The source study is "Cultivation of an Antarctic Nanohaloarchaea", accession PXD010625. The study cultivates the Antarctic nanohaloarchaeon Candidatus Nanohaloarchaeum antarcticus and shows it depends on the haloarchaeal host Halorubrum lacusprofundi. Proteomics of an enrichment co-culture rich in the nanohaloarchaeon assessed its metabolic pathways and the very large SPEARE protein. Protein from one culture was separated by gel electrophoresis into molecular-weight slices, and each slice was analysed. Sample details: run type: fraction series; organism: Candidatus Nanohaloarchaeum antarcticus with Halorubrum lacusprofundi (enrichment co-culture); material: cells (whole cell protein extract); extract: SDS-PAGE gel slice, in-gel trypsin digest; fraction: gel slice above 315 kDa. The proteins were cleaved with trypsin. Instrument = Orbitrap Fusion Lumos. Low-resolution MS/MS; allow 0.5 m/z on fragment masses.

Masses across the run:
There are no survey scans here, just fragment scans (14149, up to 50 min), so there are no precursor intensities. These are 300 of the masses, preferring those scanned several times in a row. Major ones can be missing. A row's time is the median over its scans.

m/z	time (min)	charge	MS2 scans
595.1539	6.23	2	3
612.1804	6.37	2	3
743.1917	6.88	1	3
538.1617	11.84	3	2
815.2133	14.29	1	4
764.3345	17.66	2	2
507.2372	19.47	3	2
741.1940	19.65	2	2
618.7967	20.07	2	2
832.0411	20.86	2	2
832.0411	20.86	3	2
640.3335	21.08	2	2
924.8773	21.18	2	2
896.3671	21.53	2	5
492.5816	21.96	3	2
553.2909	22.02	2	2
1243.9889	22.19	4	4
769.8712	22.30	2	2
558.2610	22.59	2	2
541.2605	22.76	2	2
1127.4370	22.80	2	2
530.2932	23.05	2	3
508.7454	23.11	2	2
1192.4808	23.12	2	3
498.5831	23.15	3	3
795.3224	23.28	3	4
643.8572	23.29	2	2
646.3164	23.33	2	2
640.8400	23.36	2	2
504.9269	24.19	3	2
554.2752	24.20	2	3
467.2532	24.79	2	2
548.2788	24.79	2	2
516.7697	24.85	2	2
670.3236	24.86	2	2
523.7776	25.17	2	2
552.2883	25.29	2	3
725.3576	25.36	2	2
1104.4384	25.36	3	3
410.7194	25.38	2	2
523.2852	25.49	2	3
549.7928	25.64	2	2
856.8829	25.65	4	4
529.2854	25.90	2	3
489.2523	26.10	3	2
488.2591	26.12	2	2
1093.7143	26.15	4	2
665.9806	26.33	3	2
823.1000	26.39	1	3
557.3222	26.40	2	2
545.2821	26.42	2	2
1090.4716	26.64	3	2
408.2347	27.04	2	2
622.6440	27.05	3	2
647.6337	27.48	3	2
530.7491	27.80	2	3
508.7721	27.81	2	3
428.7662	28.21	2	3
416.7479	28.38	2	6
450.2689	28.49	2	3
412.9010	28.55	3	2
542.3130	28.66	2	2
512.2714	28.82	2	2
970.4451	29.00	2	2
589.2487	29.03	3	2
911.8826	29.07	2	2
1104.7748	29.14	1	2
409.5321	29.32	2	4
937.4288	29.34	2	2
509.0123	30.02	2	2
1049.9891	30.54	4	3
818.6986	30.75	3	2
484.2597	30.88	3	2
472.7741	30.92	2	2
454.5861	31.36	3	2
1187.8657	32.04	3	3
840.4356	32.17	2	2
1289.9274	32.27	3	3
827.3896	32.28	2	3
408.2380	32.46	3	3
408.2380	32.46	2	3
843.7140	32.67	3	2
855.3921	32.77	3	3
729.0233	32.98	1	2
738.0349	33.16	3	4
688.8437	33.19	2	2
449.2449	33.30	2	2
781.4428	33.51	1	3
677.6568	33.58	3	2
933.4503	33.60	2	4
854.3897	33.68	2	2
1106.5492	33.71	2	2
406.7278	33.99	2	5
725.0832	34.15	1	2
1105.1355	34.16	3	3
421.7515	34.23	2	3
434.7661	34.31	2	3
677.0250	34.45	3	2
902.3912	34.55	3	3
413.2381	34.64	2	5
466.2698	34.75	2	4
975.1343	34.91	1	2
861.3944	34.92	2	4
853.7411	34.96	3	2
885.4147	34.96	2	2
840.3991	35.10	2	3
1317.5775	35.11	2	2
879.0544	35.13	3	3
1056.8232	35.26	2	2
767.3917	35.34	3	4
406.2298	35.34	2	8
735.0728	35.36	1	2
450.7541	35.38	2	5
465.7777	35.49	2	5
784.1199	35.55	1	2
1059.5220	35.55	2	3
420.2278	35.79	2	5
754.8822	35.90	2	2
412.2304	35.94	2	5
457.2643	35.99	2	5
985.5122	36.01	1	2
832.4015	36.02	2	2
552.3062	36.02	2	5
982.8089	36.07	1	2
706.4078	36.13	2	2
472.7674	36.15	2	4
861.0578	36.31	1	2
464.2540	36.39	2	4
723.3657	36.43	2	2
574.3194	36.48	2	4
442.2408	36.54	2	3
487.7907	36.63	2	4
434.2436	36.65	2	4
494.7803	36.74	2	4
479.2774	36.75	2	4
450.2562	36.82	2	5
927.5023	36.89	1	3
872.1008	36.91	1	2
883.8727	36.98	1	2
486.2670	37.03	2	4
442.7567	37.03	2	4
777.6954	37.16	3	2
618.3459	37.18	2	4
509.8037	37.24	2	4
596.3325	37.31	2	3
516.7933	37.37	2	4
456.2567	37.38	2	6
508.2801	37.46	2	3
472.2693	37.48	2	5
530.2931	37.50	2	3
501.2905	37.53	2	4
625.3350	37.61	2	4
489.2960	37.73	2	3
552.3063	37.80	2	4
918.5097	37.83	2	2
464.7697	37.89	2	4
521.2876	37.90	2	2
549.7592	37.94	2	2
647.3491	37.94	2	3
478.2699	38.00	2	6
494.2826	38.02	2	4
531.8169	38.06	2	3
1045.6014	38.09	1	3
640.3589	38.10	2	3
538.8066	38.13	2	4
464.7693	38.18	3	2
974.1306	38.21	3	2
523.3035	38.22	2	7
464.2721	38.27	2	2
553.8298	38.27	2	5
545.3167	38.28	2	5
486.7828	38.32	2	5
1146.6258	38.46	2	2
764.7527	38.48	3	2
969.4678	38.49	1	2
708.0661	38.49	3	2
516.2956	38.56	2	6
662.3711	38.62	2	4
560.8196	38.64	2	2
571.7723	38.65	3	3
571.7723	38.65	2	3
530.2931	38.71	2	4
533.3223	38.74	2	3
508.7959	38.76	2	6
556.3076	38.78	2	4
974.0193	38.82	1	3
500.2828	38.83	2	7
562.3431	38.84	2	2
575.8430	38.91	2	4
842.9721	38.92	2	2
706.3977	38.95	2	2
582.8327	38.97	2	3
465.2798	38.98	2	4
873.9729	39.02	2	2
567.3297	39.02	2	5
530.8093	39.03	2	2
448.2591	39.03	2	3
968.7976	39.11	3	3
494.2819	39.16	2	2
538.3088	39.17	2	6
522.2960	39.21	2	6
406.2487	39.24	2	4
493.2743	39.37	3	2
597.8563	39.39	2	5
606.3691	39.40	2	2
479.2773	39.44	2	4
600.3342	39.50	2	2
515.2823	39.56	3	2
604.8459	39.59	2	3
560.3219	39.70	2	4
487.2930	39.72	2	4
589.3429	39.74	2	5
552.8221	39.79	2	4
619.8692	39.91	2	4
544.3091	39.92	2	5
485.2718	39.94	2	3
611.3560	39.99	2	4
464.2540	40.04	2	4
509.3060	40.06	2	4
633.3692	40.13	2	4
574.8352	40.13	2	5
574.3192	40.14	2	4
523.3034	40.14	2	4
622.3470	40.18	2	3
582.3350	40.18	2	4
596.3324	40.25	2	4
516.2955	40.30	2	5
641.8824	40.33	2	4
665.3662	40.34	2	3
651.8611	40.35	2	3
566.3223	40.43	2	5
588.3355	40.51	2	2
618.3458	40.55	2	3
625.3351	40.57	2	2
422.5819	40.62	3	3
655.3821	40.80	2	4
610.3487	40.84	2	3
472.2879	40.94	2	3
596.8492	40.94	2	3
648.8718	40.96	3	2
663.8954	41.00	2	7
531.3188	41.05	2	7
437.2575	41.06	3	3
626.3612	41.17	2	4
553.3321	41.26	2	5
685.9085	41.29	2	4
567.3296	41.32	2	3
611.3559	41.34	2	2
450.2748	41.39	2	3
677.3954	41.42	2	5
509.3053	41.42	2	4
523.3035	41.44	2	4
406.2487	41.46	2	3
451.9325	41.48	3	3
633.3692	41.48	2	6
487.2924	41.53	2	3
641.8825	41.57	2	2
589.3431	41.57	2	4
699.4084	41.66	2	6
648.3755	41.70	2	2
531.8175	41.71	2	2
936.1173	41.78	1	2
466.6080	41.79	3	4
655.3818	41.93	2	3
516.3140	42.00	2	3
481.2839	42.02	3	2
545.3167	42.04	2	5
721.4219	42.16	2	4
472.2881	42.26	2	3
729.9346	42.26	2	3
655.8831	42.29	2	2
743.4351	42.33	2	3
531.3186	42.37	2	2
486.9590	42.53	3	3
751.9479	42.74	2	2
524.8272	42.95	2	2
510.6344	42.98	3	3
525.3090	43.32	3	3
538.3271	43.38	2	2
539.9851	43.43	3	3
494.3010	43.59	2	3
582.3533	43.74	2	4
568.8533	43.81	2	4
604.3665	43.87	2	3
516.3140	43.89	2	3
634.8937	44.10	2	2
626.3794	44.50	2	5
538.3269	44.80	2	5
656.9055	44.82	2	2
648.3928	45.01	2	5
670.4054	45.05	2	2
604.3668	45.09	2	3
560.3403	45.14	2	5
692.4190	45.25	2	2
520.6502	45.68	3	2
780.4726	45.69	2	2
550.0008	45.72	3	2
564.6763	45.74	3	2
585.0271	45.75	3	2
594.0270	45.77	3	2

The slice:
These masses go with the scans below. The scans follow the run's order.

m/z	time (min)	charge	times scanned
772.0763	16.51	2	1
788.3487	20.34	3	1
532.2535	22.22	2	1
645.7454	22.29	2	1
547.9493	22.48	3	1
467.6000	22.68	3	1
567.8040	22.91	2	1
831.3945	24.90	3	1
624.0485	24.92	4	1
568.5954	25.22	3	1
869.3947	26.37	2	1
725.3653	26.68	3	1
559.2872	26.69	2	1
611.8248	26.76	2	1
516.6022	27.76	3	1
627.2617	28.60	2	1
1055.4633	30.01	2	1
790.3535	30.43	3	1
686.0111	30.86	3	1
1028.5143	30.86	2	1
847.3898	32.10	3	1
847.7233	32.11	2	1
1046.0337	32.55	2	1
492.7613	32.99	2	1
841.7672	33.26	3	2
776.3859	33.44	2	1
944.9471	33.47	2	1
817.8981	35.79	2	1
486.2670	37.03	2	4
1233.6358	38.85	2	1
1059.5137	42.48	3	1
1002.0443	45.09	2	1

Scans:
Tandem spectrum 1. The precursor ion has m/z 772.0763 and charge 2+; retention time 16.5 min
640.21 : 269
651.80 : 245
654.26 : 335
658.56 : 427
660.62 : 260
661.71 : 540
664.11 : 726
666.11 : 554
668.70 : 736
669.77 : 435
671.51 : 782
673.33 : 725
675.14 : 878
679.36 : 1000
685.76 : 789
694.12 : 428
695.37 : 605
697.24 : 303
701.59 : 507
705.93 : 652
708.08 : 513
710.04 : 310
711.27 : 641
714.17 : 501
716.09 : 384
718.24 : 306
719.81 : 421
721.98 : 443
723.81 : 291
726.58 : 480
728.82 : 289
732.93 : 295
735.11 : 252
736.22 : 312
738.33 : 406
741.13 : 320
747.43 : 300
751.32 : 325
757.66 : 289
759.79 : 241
Fragment assignments: none made
Candidates, best first: no confident match

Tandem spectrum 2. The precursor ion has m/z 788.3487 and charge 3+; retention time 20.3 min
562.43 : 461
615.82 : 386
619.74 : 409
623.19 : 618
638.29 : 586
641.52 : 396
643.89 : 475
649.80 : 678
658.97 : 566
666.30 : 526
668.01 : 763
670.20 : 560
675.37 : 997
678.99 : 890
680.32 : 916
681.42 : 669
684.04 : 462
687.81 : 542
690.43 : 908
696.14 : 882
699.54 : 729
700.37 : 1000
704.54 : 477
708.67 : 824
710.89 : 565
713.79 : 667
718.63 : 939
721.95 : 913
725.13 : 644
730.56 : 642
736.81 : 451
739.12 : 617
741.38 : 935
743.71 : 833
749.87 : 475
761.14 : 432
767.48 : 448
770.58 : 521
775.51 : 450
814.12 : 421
Fragment assignments: none made
Candidates, best first: unknown

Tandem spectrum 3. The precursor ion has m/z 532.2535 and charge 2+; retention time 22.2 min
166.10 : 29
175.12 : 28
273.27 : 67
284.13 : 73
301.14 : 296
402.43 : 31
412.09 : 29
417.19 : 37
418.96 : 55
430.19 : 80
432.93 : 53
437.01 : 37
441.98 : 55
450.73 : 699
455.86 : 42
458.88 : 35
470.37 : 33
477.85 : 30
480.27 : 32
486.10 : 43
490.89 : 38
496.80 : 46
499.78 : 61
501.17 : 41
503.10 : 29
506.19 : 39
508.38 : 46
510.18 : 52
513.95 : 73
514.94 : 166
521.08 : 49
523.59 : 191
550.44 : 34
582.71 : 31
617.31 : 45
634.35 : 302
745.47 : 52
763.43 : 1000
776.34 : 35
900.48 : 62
Fragment assignments: 175.12 = y1, 273.27 = a2, 301.14 = b2, 412.09 = b3-18, 430.19 = b3, 450.73 = y7^2+, 523.59 = precursor-18^2+, 634.35 = y5, 745.47 = y6-18, 763.43 = y6, 776.34 = b6, 900.48 = y7
Candidates, best first:
- YHESQMIR (near certain)

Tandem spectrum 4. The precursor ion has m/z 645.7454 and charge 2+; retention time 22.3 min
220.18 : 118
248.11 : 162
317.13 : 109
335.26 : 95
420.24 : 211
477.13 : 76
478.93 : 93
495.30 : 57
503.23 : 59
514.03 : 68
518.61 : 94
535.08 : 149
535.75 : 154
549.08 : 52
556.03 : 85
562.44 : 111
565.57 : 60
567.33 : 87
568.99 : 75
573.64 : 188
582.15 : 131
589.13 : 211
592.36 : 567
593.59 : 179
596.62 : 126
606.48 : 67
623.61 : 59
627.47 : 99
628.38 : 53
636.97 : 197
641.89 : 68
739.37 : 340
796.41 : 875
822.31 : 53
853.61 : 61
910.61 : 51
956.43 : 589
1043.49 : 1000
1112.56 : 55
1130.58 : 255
Fragment assignments: 220.18 = a2, 248.11 = b2, 317.13 = b3-18, 335.26 = b3, 420.24 = y4, 477.13 = b4-18, 478.93 = y9^2+, 495.30 = b4, 592.36 = y6, 636.97 = precursor-18^2+, 739.37 = y7, 796.41 = y8, 956.43 = y9, 1043.49 = y10, 1112.56 = y11-18, 1130.58 = y11
Candidates, best first:
- C(+57.02)SSC(+57.02)GFGDSASR (near certain)

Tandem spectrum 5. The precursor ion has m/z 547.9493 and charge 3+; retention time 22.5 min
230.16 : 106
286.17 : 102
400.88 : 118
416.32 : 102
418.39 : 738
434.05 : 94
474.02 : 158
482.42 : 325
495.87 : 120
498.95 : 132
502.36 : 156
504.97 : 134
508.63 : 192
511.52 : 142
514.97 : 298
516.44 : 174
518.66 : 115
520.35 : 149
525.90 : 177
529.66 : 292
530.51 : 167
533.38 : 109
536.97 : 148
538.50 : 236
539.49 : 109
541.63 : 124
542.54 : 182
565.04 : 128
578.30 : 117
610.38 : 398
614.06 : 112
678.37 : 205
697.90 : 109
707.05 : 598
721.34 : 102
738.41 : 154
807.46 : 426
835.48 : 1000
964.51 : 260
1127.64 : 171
Fragment assignments: 230.16 = b2, 416.32 = b4, 418.39 = y7^2+, 482.42 = y4, 610.38 = y5, 614.06 = y10^2+, 678.37 = b6 or y11^2+, 697.90 = y12-18^2+, 707.05 = y12^2+, 738.41 = y6, 807.46 = b7, 835.48 = y7, 964.51 = y8, 1127.64 = y9
Candidates, best first:
- TKGEVYEPQQGHLR (near certain)

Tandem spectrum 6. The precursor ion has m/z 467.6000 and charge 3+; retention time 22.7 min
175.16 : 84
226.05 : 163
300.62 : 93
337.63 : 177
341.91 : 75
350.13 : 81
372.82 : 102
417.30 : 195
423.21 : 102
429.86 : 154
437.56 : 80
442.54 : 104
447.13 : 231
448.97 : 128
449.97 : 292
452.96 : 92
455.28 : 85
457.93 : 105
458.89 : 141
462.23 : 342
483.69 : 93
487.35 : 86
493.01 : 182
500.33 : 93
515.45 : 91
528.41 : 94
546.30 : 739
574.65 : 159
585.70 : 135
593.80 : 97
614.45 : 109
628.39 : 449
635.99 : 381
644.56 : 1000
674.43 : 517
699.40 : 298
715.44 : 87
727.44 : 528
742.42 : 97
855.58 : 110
Fragment assignments: 175.16 = y1, 337.63 = y5^2+, 417.30 = y3, 493.01 = b8^2+, 500.33 = b4, 546.30 = y4, 593.80 = y9^2+, 628.39 = b5, 644.56 = y10^2+, 674.43 = y5, 727.44 = b6, 855.58 = b7
Candidates, best first:
- ITREQVKEIER (near certain)

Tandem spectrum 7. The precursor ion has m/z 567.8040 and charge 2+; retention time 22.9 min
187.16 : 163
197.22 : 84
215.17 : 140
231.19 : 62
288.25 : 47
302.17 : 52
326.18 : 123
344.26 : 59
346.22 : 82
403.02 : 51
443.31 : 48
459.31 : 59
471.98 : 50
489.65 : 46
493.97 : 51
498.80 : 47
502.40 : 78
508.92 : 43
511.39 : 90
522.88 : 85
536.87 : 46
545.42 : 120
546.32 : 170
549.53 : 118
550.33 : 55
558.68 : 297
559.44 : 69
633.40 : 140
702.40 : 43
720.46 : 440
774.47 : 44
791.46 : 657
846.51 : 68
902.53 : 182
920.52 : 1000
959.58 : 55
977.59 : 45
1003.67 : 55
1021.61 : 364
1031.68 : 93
Fragment assignments: 187.16 = a2, 197.22 = b2-18, 215.17 = b2, 326.18 = b3-18, 344.26 = b3, 346.22 = y3, 459.31 = y4, 511.39 = y10^2+, 546.32 = y5, 558.68 = precursor-18^2+, 633.40 = y6, 702.40 = y7-18, 720.46 = y7, 774.47 = y8-17, 791.46 = y8, 902.53 = y9-18, 920.52 = y9, 1003.67 = y10-18, 1021.61 = y10
Candidates, best first:
- LTEASSSLAQK (near certain)

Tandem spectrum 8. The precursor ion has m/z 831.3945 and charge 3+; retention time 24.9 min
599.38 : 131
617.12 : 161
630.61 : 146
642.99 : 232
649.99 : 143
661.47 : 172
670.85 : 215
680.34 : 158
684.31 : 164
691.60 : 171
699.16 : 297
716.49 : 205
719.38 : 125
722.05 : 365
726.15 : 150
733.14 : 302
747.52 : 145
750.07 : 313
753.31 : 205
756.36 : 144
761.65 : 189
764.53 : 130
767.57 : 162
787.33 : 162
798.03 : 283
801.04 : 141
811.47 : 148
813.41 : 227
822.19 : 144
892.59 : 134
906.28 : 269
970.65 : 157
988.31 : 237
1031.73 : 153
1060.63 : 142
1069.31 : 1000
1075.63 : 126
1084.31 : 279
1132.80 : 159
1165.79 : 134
Fragment assignments: 1069.31 = y19^2+, 1084.31 = b19^2+, 1165.79 = b20^2+
Candidates, best first:
- INKPGSQLDSSQKRDGEYYYSG (toss-up)

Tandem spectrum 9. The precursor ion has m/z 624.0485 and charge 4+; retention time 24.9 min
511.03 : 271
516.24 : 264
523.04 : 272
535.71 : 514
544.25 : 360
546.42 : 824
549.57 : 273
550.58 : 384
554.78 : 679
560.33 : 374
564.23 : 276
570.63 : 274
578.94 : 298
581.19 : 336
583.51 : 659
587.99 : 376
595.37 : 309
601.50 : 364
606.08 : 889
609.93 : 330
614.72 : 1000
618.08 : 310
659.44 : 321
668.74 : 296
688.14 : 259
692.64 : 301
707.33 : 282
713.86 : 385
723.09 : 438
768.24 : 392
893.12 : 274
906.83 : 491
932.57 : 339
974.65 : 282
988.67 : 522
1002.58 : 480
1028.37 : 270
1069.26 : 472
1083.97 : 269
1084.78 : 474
Fragment assignments: none made
Candidates, best first: unassigned

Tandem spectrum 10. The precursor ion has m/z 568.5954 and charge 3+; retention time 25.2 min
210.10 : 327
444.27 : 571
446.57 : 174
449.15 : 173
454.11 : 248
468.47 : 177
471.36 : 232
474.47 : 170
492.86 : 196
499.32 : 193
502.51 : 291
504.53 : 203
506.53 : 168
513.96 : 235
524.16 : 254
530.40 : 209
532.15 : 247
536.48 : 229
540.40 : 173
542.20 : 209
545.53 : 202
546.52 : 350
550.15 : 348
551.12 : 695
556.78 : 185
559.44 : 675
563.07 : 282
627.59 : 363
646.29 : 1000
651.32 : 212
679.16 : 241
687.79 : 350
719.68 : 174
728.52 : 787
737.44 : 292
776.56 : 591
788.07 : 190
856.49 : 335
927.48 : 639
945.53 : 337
Fragment assignments: 444.27 = y4, 559.44 = y5, 563.07 = precursor-18^3+, 646.29 = y6, 687.79 = y13^2+, 737.44 = y14^2+, 788.07 = y15^2+, 856.49 = b8-18, 945.53 = y9 or b9
Candidates, best first:
- ETVDDAKDAISDGPDR (very likely)

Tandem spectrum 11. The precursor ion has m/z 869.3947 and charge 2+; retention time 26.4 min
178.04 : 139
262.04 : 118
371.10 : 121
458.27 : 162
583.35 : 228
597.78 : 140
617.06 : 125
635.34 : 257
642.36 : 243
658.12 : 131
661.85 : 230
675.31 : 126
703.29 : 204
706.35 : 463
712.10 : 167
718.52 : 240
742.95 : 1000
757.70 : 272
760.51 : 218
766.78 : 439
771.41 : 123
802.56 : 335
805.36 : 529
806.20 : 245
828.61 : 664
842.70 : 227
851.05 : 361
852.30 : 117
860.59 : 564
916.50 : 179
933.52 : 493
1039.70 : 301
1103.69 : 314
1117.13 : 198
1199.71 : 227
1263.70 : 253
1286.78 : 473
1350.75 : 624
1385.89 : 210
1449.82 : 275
Fragment assignments: 371.10 = b3-17, 458.27 = b4-17, 635.34 = b5 or y6, 675.31 = b6-17, 706.35 = y7, 805.36 = b7 or y8, 860.59 = precursor-18^2+, 916.50 = b8-17 or y9-17, 933.52 = y9, 1103.69 = y11, 1263.70 = y12, 1350.75 = y13, 1449.82 = y14
Candidates, best first:
- QC(+57.02)VSC(+57.02)GIQVAGM(+15.99)NAAR (near certain)

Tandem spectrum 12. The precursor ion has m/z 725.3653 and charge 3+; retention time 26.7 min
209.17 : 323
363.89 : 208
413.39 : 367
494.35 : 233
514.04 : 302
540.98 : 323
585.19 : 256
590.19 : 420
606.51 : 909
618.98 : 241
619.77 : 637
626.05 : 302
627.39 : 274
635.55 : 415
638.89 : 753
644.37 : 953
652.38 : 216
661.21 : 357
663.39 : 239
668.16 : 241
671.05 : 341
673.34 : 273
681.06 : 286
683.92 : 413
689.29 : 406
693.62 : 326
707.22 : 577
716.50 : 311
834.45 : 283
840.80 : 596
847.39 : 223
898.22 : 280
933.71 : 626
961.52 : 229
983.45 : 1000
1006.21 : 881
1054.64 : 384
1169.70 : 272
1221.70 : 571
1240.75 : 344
Fragment assignments: 209.17 = b2, 494.35 = b5, 585.19 = y11^2+, 635.55 = b13-18^2+, 644.37 = b13^2+, 673.34 = y6, 834.45 = b8, 840.80 = y16^2+, 898.22 = y17^2+, 933.71 = y18^2+, 983.45 = y9 or y19^2+, 1054.64 = y10, 1169.70 = y11, 1240.75 = y12
Candidates, best first:
- AHVADPENVADAPGRPPNFAK isolated at M+1 (near certain)

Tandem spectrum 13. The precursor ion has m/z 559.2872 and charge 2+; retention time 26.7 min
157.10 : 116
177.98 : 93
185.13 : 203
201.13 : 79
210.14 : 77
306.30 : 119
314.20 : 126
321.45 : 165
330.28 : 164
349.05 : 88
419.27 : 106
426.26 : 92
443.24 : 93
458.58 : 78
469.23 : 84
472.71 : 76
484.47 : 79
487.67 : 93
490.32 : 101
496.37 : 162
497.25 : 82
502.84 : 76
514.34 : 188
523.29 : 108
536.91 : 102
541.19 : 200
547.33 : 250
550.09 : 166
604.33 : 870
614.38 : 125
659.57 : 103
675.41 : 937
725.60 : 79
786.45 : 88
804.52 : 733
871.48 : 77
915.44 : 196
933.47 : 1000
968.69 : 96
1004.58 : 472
Fragment assignments: 157.10 = y1-18 or a2, 185.13 = b2, 306.30 = y2, 314.20 = b3, 419.27 = y3, 426.26 = b4-17, 443.24 = b4, 490.32 = y4, 496.37 = b5-18, 502.84 = y10^2+, 514.34 = b5, 547.33 = y5, 604.33 = y6, 675.41 = y7, 786.45 = y8-18, 804.52 = y8, 915.44 = y9-18 or a10, 933.47 = y9, 1004.58 = y10
Candidates, best first:
- LAEEAGGAIMR (near certain)

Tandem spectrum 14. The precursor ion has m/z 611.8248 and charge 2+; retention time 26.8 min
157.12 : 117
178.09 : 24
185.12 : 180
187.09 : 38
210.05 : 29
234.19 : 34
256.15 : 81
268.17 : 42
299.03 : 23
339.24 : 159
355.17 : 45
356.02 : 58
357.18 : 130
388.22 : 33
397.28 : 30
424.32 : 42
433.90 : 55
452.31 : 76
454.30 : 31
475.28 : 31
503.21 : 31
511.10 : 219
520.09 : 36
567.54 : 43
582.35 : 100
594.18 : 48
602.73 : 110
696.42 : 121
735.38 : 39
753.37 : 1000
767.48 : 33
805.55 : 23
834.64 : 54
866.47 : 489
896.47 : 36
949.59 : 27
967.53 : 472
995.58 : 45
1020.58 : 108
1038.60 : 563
Fragment assignments: 157.12 = a2, 185.12 = b2, 234.19 = y2, 256.15 = b3, 339.24 = b4-18, 357.18 = b4, 397.28 = y3, 433.90 = y9^2+, 452.31 = b5-18, 454.30 = y4, 475.28 = y10-18^2+, 511.10 = y5 or y11-18^2+, 582.35 = y6, 602.73 = precursor-18^2+, 696.42 = y7, 735.38 = y8-18, 753.37 = y8, 866.47 = y9, 949.59 = y10-18, 967.53 = y10, 1020.58 = y11-18, 1038.60 = y11
Candidates, best first:
- ALATIGNAGGYSK (near certain)

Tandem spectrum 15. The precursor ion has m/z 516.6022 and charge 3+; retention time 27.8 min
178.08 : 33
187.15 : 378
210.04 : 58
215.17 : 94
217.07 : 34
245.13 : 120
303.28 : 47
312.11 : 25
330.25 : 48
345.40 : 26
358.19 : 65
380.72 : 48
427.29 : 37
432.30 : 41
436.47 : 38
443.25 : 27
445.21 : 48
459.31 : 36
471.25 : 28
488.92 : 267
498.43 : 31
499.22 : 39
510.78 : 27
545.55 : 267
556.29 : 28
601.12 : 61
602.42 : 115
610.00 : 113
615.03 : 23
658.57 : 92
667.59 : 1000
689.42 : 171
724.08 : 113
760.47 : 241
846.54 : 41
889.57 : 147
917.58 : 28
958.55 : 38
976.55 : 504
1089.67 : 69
Fragment assignments: none made
Candidates, best first: no peptide assigned

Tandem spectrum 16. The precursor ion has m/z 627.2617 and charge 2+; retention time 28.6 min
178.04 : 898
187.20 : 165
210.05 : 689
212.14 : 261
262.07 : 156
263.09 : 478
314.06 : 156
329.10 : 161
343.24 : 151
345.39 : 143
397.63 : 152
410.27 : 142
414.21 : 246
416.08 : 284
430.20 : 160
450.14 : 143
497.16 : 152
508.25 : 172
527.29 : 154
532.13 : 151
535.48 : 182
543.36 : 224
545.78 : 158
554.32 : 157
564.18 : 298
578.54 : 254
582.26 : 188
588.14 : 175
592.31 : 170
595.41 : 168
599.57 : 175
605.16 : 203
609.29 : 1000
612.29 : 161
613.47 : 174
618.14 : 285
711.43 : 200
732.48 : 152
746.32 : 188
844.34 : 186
Fragment assignments: 187.20 = a2, 263.09 = y2, 343.24 = b3, 410.27 = y3, 414.21 = b4, 543.36 = b5, 564.18 = y5-18, 582.26 = y5, 618.14 = precursor-18^2+, 711.43 = y6 or b7-18, 844.34 = b8
Candidates, best first:
- TIQAEEGDFDE (near certain)

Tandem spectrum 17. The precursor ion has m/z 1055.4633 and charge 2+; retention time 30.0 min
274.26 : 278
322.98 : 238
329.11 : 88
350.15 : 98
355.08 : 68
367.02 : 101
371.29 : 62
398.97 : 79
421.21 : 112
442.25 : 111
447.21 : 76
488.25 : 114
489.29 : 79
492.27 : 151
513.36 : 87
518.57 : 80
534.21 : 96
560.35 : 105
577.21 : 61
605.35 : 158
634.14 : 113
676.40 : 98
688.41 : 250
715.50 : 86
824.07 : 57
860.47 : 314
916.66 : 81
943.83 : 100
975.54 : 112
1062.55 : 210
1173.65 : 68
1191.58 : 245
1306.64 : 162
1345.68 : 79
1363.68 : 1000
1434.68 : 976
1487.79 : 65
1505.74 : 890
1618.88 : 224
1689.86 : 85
Fragment assignments: 274.26 = y2, 371.29 = y3-18, 421.21 = b4, 488.25 = y4, 492.27 = b5, 605.35 = b6, 676.40 = b7, 688.41 = y6, 860.47 = y8, 975.54 = y9, 1062.55 = y10, 1173.65 = y11-18, 1191.58 = y11, 1306.64 = y12, 1345.68 = y13-18, 1363.68 = y13, 1434.68 = y14, 1487.79 = y15-18, 1505.74 = y15, 1618.88 = y16, 1689.86 = y17
Candidates, best first:
- AAYDALAAGDESDGDAEVDVR (near certain)

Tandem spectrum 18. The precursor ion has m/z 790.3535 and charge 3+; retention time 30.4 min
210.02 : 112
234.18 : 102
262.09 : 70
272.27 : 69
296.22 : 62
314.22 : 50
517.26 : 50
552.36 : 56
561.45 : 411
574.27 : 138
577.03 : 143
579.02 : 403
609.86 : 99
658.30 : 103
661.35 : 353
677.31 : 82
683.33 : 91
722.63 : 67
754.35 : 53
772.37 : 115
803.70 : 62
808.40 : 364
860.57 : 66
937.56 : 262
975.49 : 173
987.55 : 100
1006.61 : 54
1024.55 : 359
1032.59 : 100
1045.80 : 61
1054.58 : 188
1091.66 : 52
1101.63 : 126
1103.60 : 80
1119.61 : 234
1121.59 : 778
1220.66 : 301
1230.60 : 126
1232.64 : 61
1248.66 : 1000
Fragment assignments: 234.18 = a2, 262.09 = b2, 272.27 = y2, 517.26 = y4, 561.45 = y10^2+, 574.27 = y5, 661.35 = y6, 772.37 = b14-18^2+, 808.40 = y7, 860.57 = b7, 937.56 = y8, 975.49 = b8, 1006.61 = y9-18, 1024.55 = y9, 1032.59 = b9, 1054.58 = y19^2+, 1101.63 = b10-18, 1103.60 = y10-18, 1119.61 = b10, 1121.59 = y10, 1230.60 = b11-18, 1232.64 = y11-18, 1248.66 = b11
Candidates, best first:
- NFALREEDGSEPSEFSGNMPR (near certain)

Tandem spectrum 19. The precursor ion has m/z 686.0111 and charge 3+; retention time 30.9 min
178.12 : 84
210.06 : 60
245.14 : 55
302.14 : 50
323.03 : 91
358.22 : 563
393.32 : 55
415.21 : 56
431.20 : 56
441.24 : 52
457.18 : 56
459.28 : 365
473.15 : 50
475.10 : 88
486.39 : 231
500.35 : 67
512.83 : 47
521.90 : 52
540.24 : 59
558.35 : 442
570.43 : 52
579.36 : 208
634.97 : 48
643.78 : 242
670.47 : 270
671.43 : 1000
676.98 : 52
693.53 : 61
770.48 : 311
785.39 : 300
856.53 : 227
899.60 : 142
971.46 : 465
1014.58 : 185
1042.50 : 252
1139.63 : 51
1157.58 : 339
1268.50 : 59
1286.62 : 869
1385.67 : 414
Fragment assignments: 358.22 = y4, 393.32 = b7^2+, 441.24 = y5-18, 459.28 = y5, 486.39 = b9^2+, 500.35 = b4, 512.83 = b10-18^2+, 521.90 = b10^2+, 540.24 = b5-17, 558.35 = y6, 570.43 = b11-18^2+, 579.36 = b11^2+, 634.97 = b12-18^2+, 643.78 = b12^2+, 670.47 = b6, 671.43 = y7, 693.53 = b13^2+, 770.48 = y8, 785.39 = b7, 856.53 = b8, 899.60 = y9, 971.46 = b9, 1014.58 = y10, 1042.50 = b10, 1139.63 = b11-18, 1157.58 = b11, 1268.50 = b12-18, 1286.62 = b12, 1385.67 = b13
Candidates, best first:
- LRDDGLDADADEVIVTPGGK (near certain)

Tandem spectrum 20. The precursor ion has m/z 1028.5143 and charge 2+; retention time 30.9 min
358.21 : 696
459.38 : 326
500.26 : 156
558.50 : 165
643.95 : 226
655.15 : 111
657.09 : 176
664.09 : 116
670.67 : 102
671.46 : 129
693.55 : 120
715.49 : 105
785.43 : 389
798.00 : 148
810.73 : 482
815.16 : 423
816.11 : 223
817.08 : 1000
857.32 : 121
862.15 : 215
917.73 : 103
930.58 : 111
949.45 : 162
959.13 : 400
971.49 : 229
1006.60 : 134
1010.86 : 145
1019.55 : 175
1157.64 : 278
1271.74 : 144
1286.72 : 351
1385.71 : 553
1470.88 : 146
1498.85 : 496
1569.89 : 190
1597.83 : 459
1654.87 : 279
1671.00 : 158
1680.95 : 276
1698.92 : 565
The same neutral mass as scan 19, at another charge and at about the same time. Recurring here: scan 19's b12, b12^2+, b13, b13^2+, y4, y5, y6 and y7.
Fragment assignments: 358.21 = y4, 459.38 = y5, 500.26 = b4, 558.50 = y6, 643.95 = b12^2+, 671.46 = y7, 693.55 = b13^2+, 785.43 = b7, 971.49 = b9, 1019.55 = precursor-18^2+, 1157.64 = b11, 1271.74 = y13, 1286.72 = b12, 1385.71 = b13, 1498.85 = b14, 1569.89 = a15, 1597.83 = b15, 1654.87 = y17-17, 1680.95 = b16-18, 1698.92 = b16
Candidates, best first:
- LRDDGLDADADEVIVTPGGK (near certain)

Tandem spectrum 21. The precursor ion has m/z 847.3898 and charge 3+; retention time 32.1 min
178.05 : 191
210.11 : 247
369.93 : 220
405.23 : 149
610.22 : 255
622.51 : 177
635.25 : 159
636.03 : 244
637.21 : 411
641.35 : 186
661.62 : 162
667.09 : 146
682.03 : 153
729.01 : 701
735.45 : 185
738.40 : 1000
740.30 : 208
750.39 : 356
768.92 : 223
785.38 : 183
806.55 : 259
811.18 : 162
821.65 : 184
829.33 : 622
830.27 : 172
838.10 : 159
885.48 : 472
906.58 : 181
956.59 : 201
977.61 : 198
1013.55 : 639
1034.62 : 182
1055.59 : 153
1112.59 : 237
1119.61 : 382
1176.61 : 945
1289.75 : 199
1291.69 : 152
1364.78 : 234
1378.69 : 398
Fragment assignments: 369.93 = y6^2+, 637.21 = b5, 641.35 = y5, 738.40 = y6, 750.39 = b6, 885.48 = y7, 906.58 = b8, 956.59 = y8, 977.61 = b9, 1013.55 = y9, 1034.62 = b10, 1176.61 = y10, 1291.69 = y11, 1364.78 = b13, 1378.69 = y12
Candidates, best first:
- MRDAYLVGAGQSDYGAFPSESYR (near certain)

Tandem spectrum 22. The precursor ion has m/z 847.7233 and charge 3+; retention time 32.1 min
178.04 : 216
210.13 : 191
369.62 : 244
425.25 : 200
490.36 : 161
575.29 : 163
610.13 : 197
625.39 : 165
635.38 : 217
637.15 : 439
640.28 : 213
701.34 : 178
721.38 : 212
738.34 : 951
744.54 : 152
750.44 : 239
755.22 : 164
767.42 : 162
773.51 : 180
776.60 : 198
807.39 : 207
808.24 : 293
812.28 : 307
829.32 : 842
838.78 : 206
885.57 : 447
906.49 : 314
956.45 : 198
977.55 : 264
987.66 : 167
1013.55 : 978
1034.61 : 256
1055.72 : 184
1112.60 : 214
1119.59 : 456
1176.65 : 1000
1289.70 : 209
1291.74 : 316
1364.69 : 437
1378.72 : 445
Fragment assignments: 425.25 = y3, 625.39 = b12^2+, 721.38 = y6-17, 738.34 = y6, 750.44 = b6, 773.51 = y14-18^2+, 885.57 = y7, 906.49 = b8, 956.45 = y8, 977.55 = b9, 1013.55 = y9, 1034.61 = b10, 1176.65 = y10, 1291.74 = y11, 1364.69 = b13, 1378.72 = y12
Candidates, best first:
- MRDAYLVGAGQSDYGAFPSESYR isolated at M+1 (near certain)

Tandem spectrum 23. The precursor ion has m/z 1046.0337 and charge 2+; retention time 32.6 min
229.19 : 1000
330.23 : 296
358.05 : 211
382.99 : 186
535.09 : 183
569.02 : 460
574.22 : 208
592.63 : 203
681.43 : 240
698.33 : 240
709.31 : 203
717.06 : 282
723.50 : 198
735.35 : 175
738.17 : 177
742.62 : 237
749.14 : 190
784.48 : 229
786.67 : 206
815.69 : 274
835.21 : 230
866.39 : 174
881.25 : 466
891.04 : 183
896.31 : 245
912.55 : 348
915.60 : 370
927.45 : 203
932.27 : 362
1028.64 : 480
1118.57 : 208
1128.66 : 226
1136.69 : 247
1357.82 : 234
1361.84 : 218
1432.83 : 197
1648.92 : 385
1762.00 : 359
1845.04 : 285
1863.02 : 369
Fragment assignments: 229.19 = y2, 330.23 = y3, 569.02 = b11^2+, 681.43 = b13^2+, 717.06 = b14^2+, 735.35 = b7, 784.48 = y15-18^2+, 932.27 = b18^2+, 1118.57 = b11-18, 1136.69 = b11, 1361.84 = b13, 1432.83 = b14, 1648.92 = b16, 1762.00 = b17, 1845.04 = b18-18, 1863.02 = b18
Candidates, best first:
- VSFTATQSEKGPQASEITPI (very likely)

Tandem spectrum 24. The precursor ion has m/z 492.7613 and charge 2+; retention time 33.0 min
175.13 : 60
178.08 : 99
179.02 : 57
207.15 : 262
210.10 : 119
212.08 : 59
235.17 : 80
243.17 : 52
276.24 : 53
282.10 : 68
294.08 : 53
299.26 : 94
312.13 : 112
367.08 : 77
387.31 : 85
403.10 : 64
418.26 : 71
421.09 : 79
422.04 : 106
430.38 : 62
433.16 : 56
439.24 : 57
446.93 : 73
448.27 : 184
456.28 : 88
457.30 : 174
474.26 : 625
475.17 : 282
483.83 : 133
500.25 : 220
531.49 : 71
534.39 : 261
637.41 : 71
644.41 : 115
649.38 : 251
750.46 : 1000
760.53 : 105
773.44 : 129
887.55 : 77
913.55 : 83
Fragment assignments: 175.13 = y1, 207.15 = a2, 235.17 = b2, 387.31 = y3, 433.16 = b4-18, 448.27 = y7-18^2+, 457.30 = y7^2+, 483.83 = precursor-18^2+, 534.39 = y4, 649.38 = y5, 750.46 = y6, 913.55 = y7
Candidates, best first:
- AYTDFLVR (very likely)

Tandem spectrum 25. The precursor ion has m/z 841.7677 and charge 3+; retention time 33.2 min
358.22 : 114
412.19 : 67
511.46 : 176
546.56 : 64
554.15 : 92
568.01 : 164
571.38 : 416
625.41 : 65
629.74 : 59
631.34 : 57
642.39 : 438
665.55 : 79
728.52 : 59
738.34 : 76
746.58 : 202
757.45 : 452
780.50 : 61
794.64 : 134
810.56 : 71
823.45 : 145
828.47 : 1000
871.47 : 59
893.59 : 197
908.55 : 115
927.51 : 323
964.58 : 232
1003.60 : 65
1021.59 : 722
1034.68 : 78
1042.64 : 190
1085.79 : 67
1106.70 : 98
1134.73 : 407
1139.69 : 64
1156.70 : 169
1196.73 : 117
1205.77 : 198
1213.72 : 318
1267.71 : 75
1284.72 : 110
Fragment assignments: 571.38 = y5, 625.41 = y6-17, 642.39 = y6, 757.45 = y7, 810.56 = y8-18, 828.47 = y8, 871.47 = a8, 927.51 = y9, 1042.64 = y10, 1156.70 = y11, 1196.73 = y24-18^2+, 1205.77 = y24^2+, 1213.72 = y12, 1267.71 = y13-17, 1284.72 = y13
Candidates, best first:
- LLAVMANE(+57.02)VAGLAGNDVADAPAIDR (long shot)
- LLAVM(+57.02)ANEVAGLAGNDVADAPAIDR (long shot)
- (+57.02)-LLAVMANEVAGLAGNDVADAPAIDR (long shot)

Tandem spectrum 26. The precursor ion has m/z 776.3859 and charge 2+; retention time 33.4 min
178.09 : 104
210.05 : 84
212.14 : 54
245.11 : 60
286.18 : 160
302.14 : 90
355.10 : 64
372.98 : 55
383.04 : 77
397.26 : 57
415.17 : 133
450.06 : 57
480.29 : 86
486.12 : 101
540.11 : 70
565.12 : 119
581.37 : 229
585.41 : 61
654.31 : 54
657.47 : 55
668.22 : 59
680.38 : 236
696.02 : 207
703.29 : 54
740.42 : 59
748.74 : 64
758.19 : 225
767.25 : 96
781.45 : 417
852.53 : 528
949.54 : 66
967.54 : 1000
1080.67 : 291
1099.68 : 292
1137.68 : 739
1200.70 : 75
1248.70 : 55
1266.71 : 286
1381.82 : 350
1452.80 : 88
Fragment assignments: 286.18 = b3, 397.26 = b4-18, 415.17 = b4, 480.29 = y4, 581.37 = y5, 585.41 = b6, 680.38 = y6, 767.25 = precursor-18^2+, 781.45 = y7, 852.53 = y8, 949.54 = y9-18, 967.54 = y9, 1080.67 = y10, 1137.68 = y11, 1248.70 = y12-18, 1266.71 = y12, 1381.82 = y13, 1452.80 = y14
Candidates, best first:
- VADEGLDATVTSFAR (near certain)

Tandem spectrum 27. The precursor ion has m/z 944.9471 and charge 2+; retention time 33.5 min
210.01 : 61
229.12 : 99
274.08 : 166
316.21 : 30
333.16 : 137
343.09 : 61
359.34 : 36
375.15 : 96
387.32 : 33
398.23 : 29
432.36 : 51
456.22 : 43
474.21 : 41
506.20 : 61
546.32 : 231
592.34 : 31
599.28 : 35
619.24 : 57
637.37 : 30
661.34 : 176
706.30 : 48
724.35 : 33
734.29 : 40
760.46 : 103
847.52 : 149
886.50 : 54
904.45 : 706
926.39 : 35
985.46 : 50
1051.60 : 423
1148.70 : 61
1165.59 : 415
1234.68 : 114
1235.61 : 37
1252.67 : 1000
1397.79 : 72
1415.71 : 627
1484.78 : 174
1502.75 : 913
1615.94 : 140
Fragment assignments: 274.08 = b3, 316.21 = y3-17, 333.16 = y3, 359.34 = a4, 387.32 = b4, 432.36 = y4, 456.22 = b5-18, 474.21 = b5, 546.32 = y5, 619.24 = b6-18, 637.37 = b6, 661.34 = y6, 706.30 = b7-18, 724.35 = b7, 760.46 = y7, 847.52 = y8, 886.50 = y9-18, 904.45 = y9, 985.46 = b9, 1051.60 = y10, 1148.70 = y11-17, 1165.59 = y11, 1234.68 = y12-18, 1252.67 = y12, 1397.79 = y13-18, 1415.71 = y13, 1484.78 = y14-18, 1502.75 = y14, 1615.94 = y15
Candidates, best first:
- AAMLSYSNFGSVDNVGTR (near certain)

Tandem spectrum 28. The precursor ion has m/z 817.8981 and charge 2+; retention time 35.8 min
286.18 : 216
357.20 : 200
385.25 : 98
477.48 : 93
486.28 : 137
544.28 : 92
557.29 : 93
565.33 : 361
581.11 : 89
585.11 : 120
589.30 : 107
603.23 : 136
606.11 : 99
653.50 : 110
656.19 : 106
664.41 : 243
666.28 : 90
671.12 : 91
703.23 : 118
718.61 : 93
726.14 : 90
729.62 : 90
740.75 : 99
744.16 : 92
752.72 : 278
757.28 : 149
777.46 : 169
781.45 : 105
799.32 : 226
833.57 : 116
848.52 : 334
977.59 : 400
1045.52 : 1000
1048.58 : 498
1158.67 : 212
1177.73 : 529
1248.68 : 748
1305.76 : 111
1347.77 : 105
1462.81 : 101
Fragment assignments: 286.18 = y2-18, 477.48 = b4, 589.30 = y5, 653.50 = y11^2+, 718.61 = y6, 833.57 = y7, 1045.52 = y9, 1158.67 = y10, 1305.76 = y11
Candidates, best first:
- SLEFLPDDEALTER (very likely)

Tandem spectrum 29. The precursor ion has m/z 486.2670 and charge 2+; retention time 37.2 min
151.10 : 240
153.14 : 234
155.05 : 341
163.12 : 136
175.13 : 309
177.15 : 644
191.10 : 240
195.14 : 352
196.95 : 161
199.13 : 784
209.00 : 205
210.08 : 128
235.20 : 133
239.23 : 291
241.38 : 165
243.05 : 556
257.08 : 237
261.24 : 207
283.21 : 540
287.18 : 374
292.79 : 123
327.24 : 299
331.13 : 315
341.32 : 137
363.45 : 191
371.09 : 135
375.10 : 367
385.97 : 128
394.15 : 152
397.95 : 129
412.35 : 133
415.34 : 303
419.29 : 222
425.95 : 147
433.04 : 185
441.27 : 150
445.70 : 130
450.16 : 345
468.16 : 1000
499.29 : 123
Fragment assignments: none made
Candidates, best first: no peptide assigned

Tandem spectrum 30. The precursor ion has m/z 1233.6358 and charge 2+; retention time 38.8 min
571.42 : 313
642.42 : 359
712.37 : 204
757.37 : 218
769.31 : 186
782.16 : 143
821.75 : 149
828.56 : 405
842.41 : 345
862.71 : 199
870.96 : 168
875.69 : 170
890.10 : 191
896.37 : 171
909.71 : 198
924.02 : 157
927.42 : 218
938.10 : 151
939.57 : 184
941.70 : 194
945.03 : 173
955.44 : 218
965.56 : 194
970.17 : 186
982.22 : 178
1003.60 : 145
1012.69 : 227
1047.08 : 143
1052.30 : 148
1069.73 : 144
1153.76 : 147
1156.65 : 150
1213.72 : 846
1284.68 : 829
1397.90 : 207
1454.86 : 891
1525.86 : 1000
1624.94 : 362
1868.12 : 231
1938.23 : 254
Fragment assignments: 571.42 = y5, 642.42 = y6, 757.37 = y7, 828.56 = y8, 842.41 = b8, 941.70 = b9, 970.17 = y20^2+, 1012.69 = b10, 1069.73 = b11, 1156.65 = y11, 1213.72 = y12, 1284.68 = y13, 1397.90 = y14, 1454.86 = y15, 1525.86 = y16, 1624.94 = y17, 1868.12 = y19
Candidates, best first:
- LLAVMANEVAGLAGNDVADAPAIDR (near certain)

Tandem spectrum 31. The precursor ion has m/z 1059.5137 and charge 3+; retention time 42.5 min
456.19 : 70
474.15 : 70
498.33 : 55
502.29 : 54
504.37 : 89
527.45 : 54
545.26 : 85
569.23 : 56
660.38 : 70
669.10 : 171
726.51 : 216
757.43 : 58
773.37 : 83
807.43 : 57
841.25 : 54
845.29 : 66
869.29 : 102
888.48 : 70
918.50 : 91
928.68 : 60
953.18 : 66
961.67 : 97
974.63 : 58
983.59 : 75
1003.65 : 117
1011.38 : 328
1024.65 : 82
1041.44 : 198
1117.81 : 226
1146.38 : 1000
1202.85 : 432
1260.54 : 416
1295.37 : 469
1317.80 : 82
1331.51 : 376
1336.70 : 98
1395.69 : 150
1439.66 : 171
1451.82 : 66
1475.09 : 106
Fragment assignments: 498.33 = b5-18, 502.29 = y8^2+, 504.37 = y4, 569.23 = b6-18, 669.10 = y11^2+ or y18-18^3+, 726.51 = y12^2+, 773.37 = b8, 869.29 = y15^2+, 888.48 = y7, 918.50 = y16^2+, 1003.65 = y8, 1011.38 = y18^2+, 1117.81 = y20^2+, 1146.38 = y21^2+, 1202.85 = y22^2+, 1260.54 = y23^2+, 1295.37 = y24^2+, 1331.51 = y25^2+, 1336.70 = y11, 1395.69 = y26^2+, 1439.66 = y27^2+, 1451.82 = y12, 1475.09 = y28^2+
Candidates, best first:
- IDASEAADIGLVGEVVADDAFDDRIDELSR (near certain)

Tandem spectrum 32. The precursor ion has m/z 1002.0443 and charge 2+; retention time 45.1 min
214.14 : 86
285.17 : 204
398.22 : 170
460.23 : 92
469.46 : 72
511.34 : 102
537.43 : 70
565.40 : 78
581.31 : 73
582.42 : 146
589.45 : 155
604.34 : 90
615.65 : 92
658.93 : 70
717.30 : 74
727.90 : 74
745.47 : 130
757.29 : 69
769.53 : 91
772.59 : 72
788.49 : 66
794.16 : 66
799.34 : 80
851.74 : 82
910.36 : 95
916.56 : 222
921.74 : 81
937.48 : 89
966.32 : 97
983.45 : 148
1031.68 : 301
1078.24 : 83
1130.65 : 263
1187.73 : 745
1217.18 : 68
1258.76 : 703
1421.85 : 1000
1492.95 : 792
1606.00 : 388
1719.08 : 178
Fragment assignments: 214.14 = b2, 285.17 = b3, 398.22 = b4, 460.23 = y4, 511.34 = b5, 565.40 = b6-17, 582.42 = b6, 589.45 = y5, 717.30 = a7, 745.47 = b7, 788.49 = a8, 799.34 = b8-17, 916.56 = y8, 1031.68 = y9, 1130.65 = y10, 1187.73 = y11, 1258.76 = y12, 1421.85 = y13, 1492.95 = y14, 1606.00 = y15, 1719.08 = y16
Candidates, best first:
- NVALLAYAGVDLVDETLAR (near certain)

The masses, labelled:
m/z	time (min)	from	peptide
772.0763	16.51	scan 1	unknown
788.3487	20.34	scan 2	unknown
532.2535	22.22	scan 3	YHESQMIR
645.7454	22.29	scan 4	C(+57.02)SSC(+57.02)GFGDSASR
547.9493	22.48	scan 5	TKGEVYEPQQGHLR
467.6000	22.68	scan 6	ITREQVKEIER
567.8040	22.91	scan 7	LTEASSSLAQK
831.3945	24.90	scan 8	INKPGSQLDSSQKRDGEYYYSG (uncertain)
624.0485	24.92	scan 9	unknown
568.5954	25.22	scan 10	ETVDDAKDAISDGPDR
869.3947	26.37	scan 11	QC(+57.02)VSC(+57.02)GIQVAGM(+15.99)NAAR
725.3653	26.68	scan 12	AHVADPENVADAPGRPPNFAK isolated at M+1
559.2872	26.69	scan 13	LAEEAGGAIMR
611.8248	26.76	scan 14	ALATIGNAGGYSK
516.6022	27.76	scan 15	unknown
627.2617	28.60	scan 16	TIQAEEGDFDE
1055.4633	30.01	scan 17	AAYDALAAGDESDGDAEVDVR
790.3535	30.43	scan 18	NFALREEDGSEPSEFSGNMPR
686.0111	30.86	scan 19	LRDDGLDADADEVIVTPGGK
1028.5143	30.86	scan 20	LRDDGLDADADEVIVTPGGK
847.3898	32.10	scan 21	MRDAYLVGAGQSDYGAFPSESYR
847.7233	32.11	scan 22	MRDAYLVGAGQSDYGAFPSESYR isolated at M+1
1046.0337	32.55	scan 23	VSFTATQSEKGPQASEITPI
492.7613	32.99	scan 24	AYTDFLVR
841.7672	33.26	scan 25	LLAVMANE(+57.02)VAGLAGNDVADAPAIDR (only a guess)
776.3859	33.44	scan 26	VADEGLDATVTSFAR
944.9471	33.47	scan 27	AAMLSYSNFGSVDNVGTR
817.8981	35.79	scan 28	SLEFLPDDEALTER
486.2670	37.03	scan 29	likely a PEG-type polymer or detergent, one of a series with steps of C2H4O
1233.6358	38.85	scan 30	LLAVMANEVAGLAGNDVADAPAIDR
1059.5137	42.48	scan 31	IDASEAADIGLVGEVVADDAFDDRIDELSR
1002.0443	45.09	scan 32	NVALLAYAGVDLVDETLAR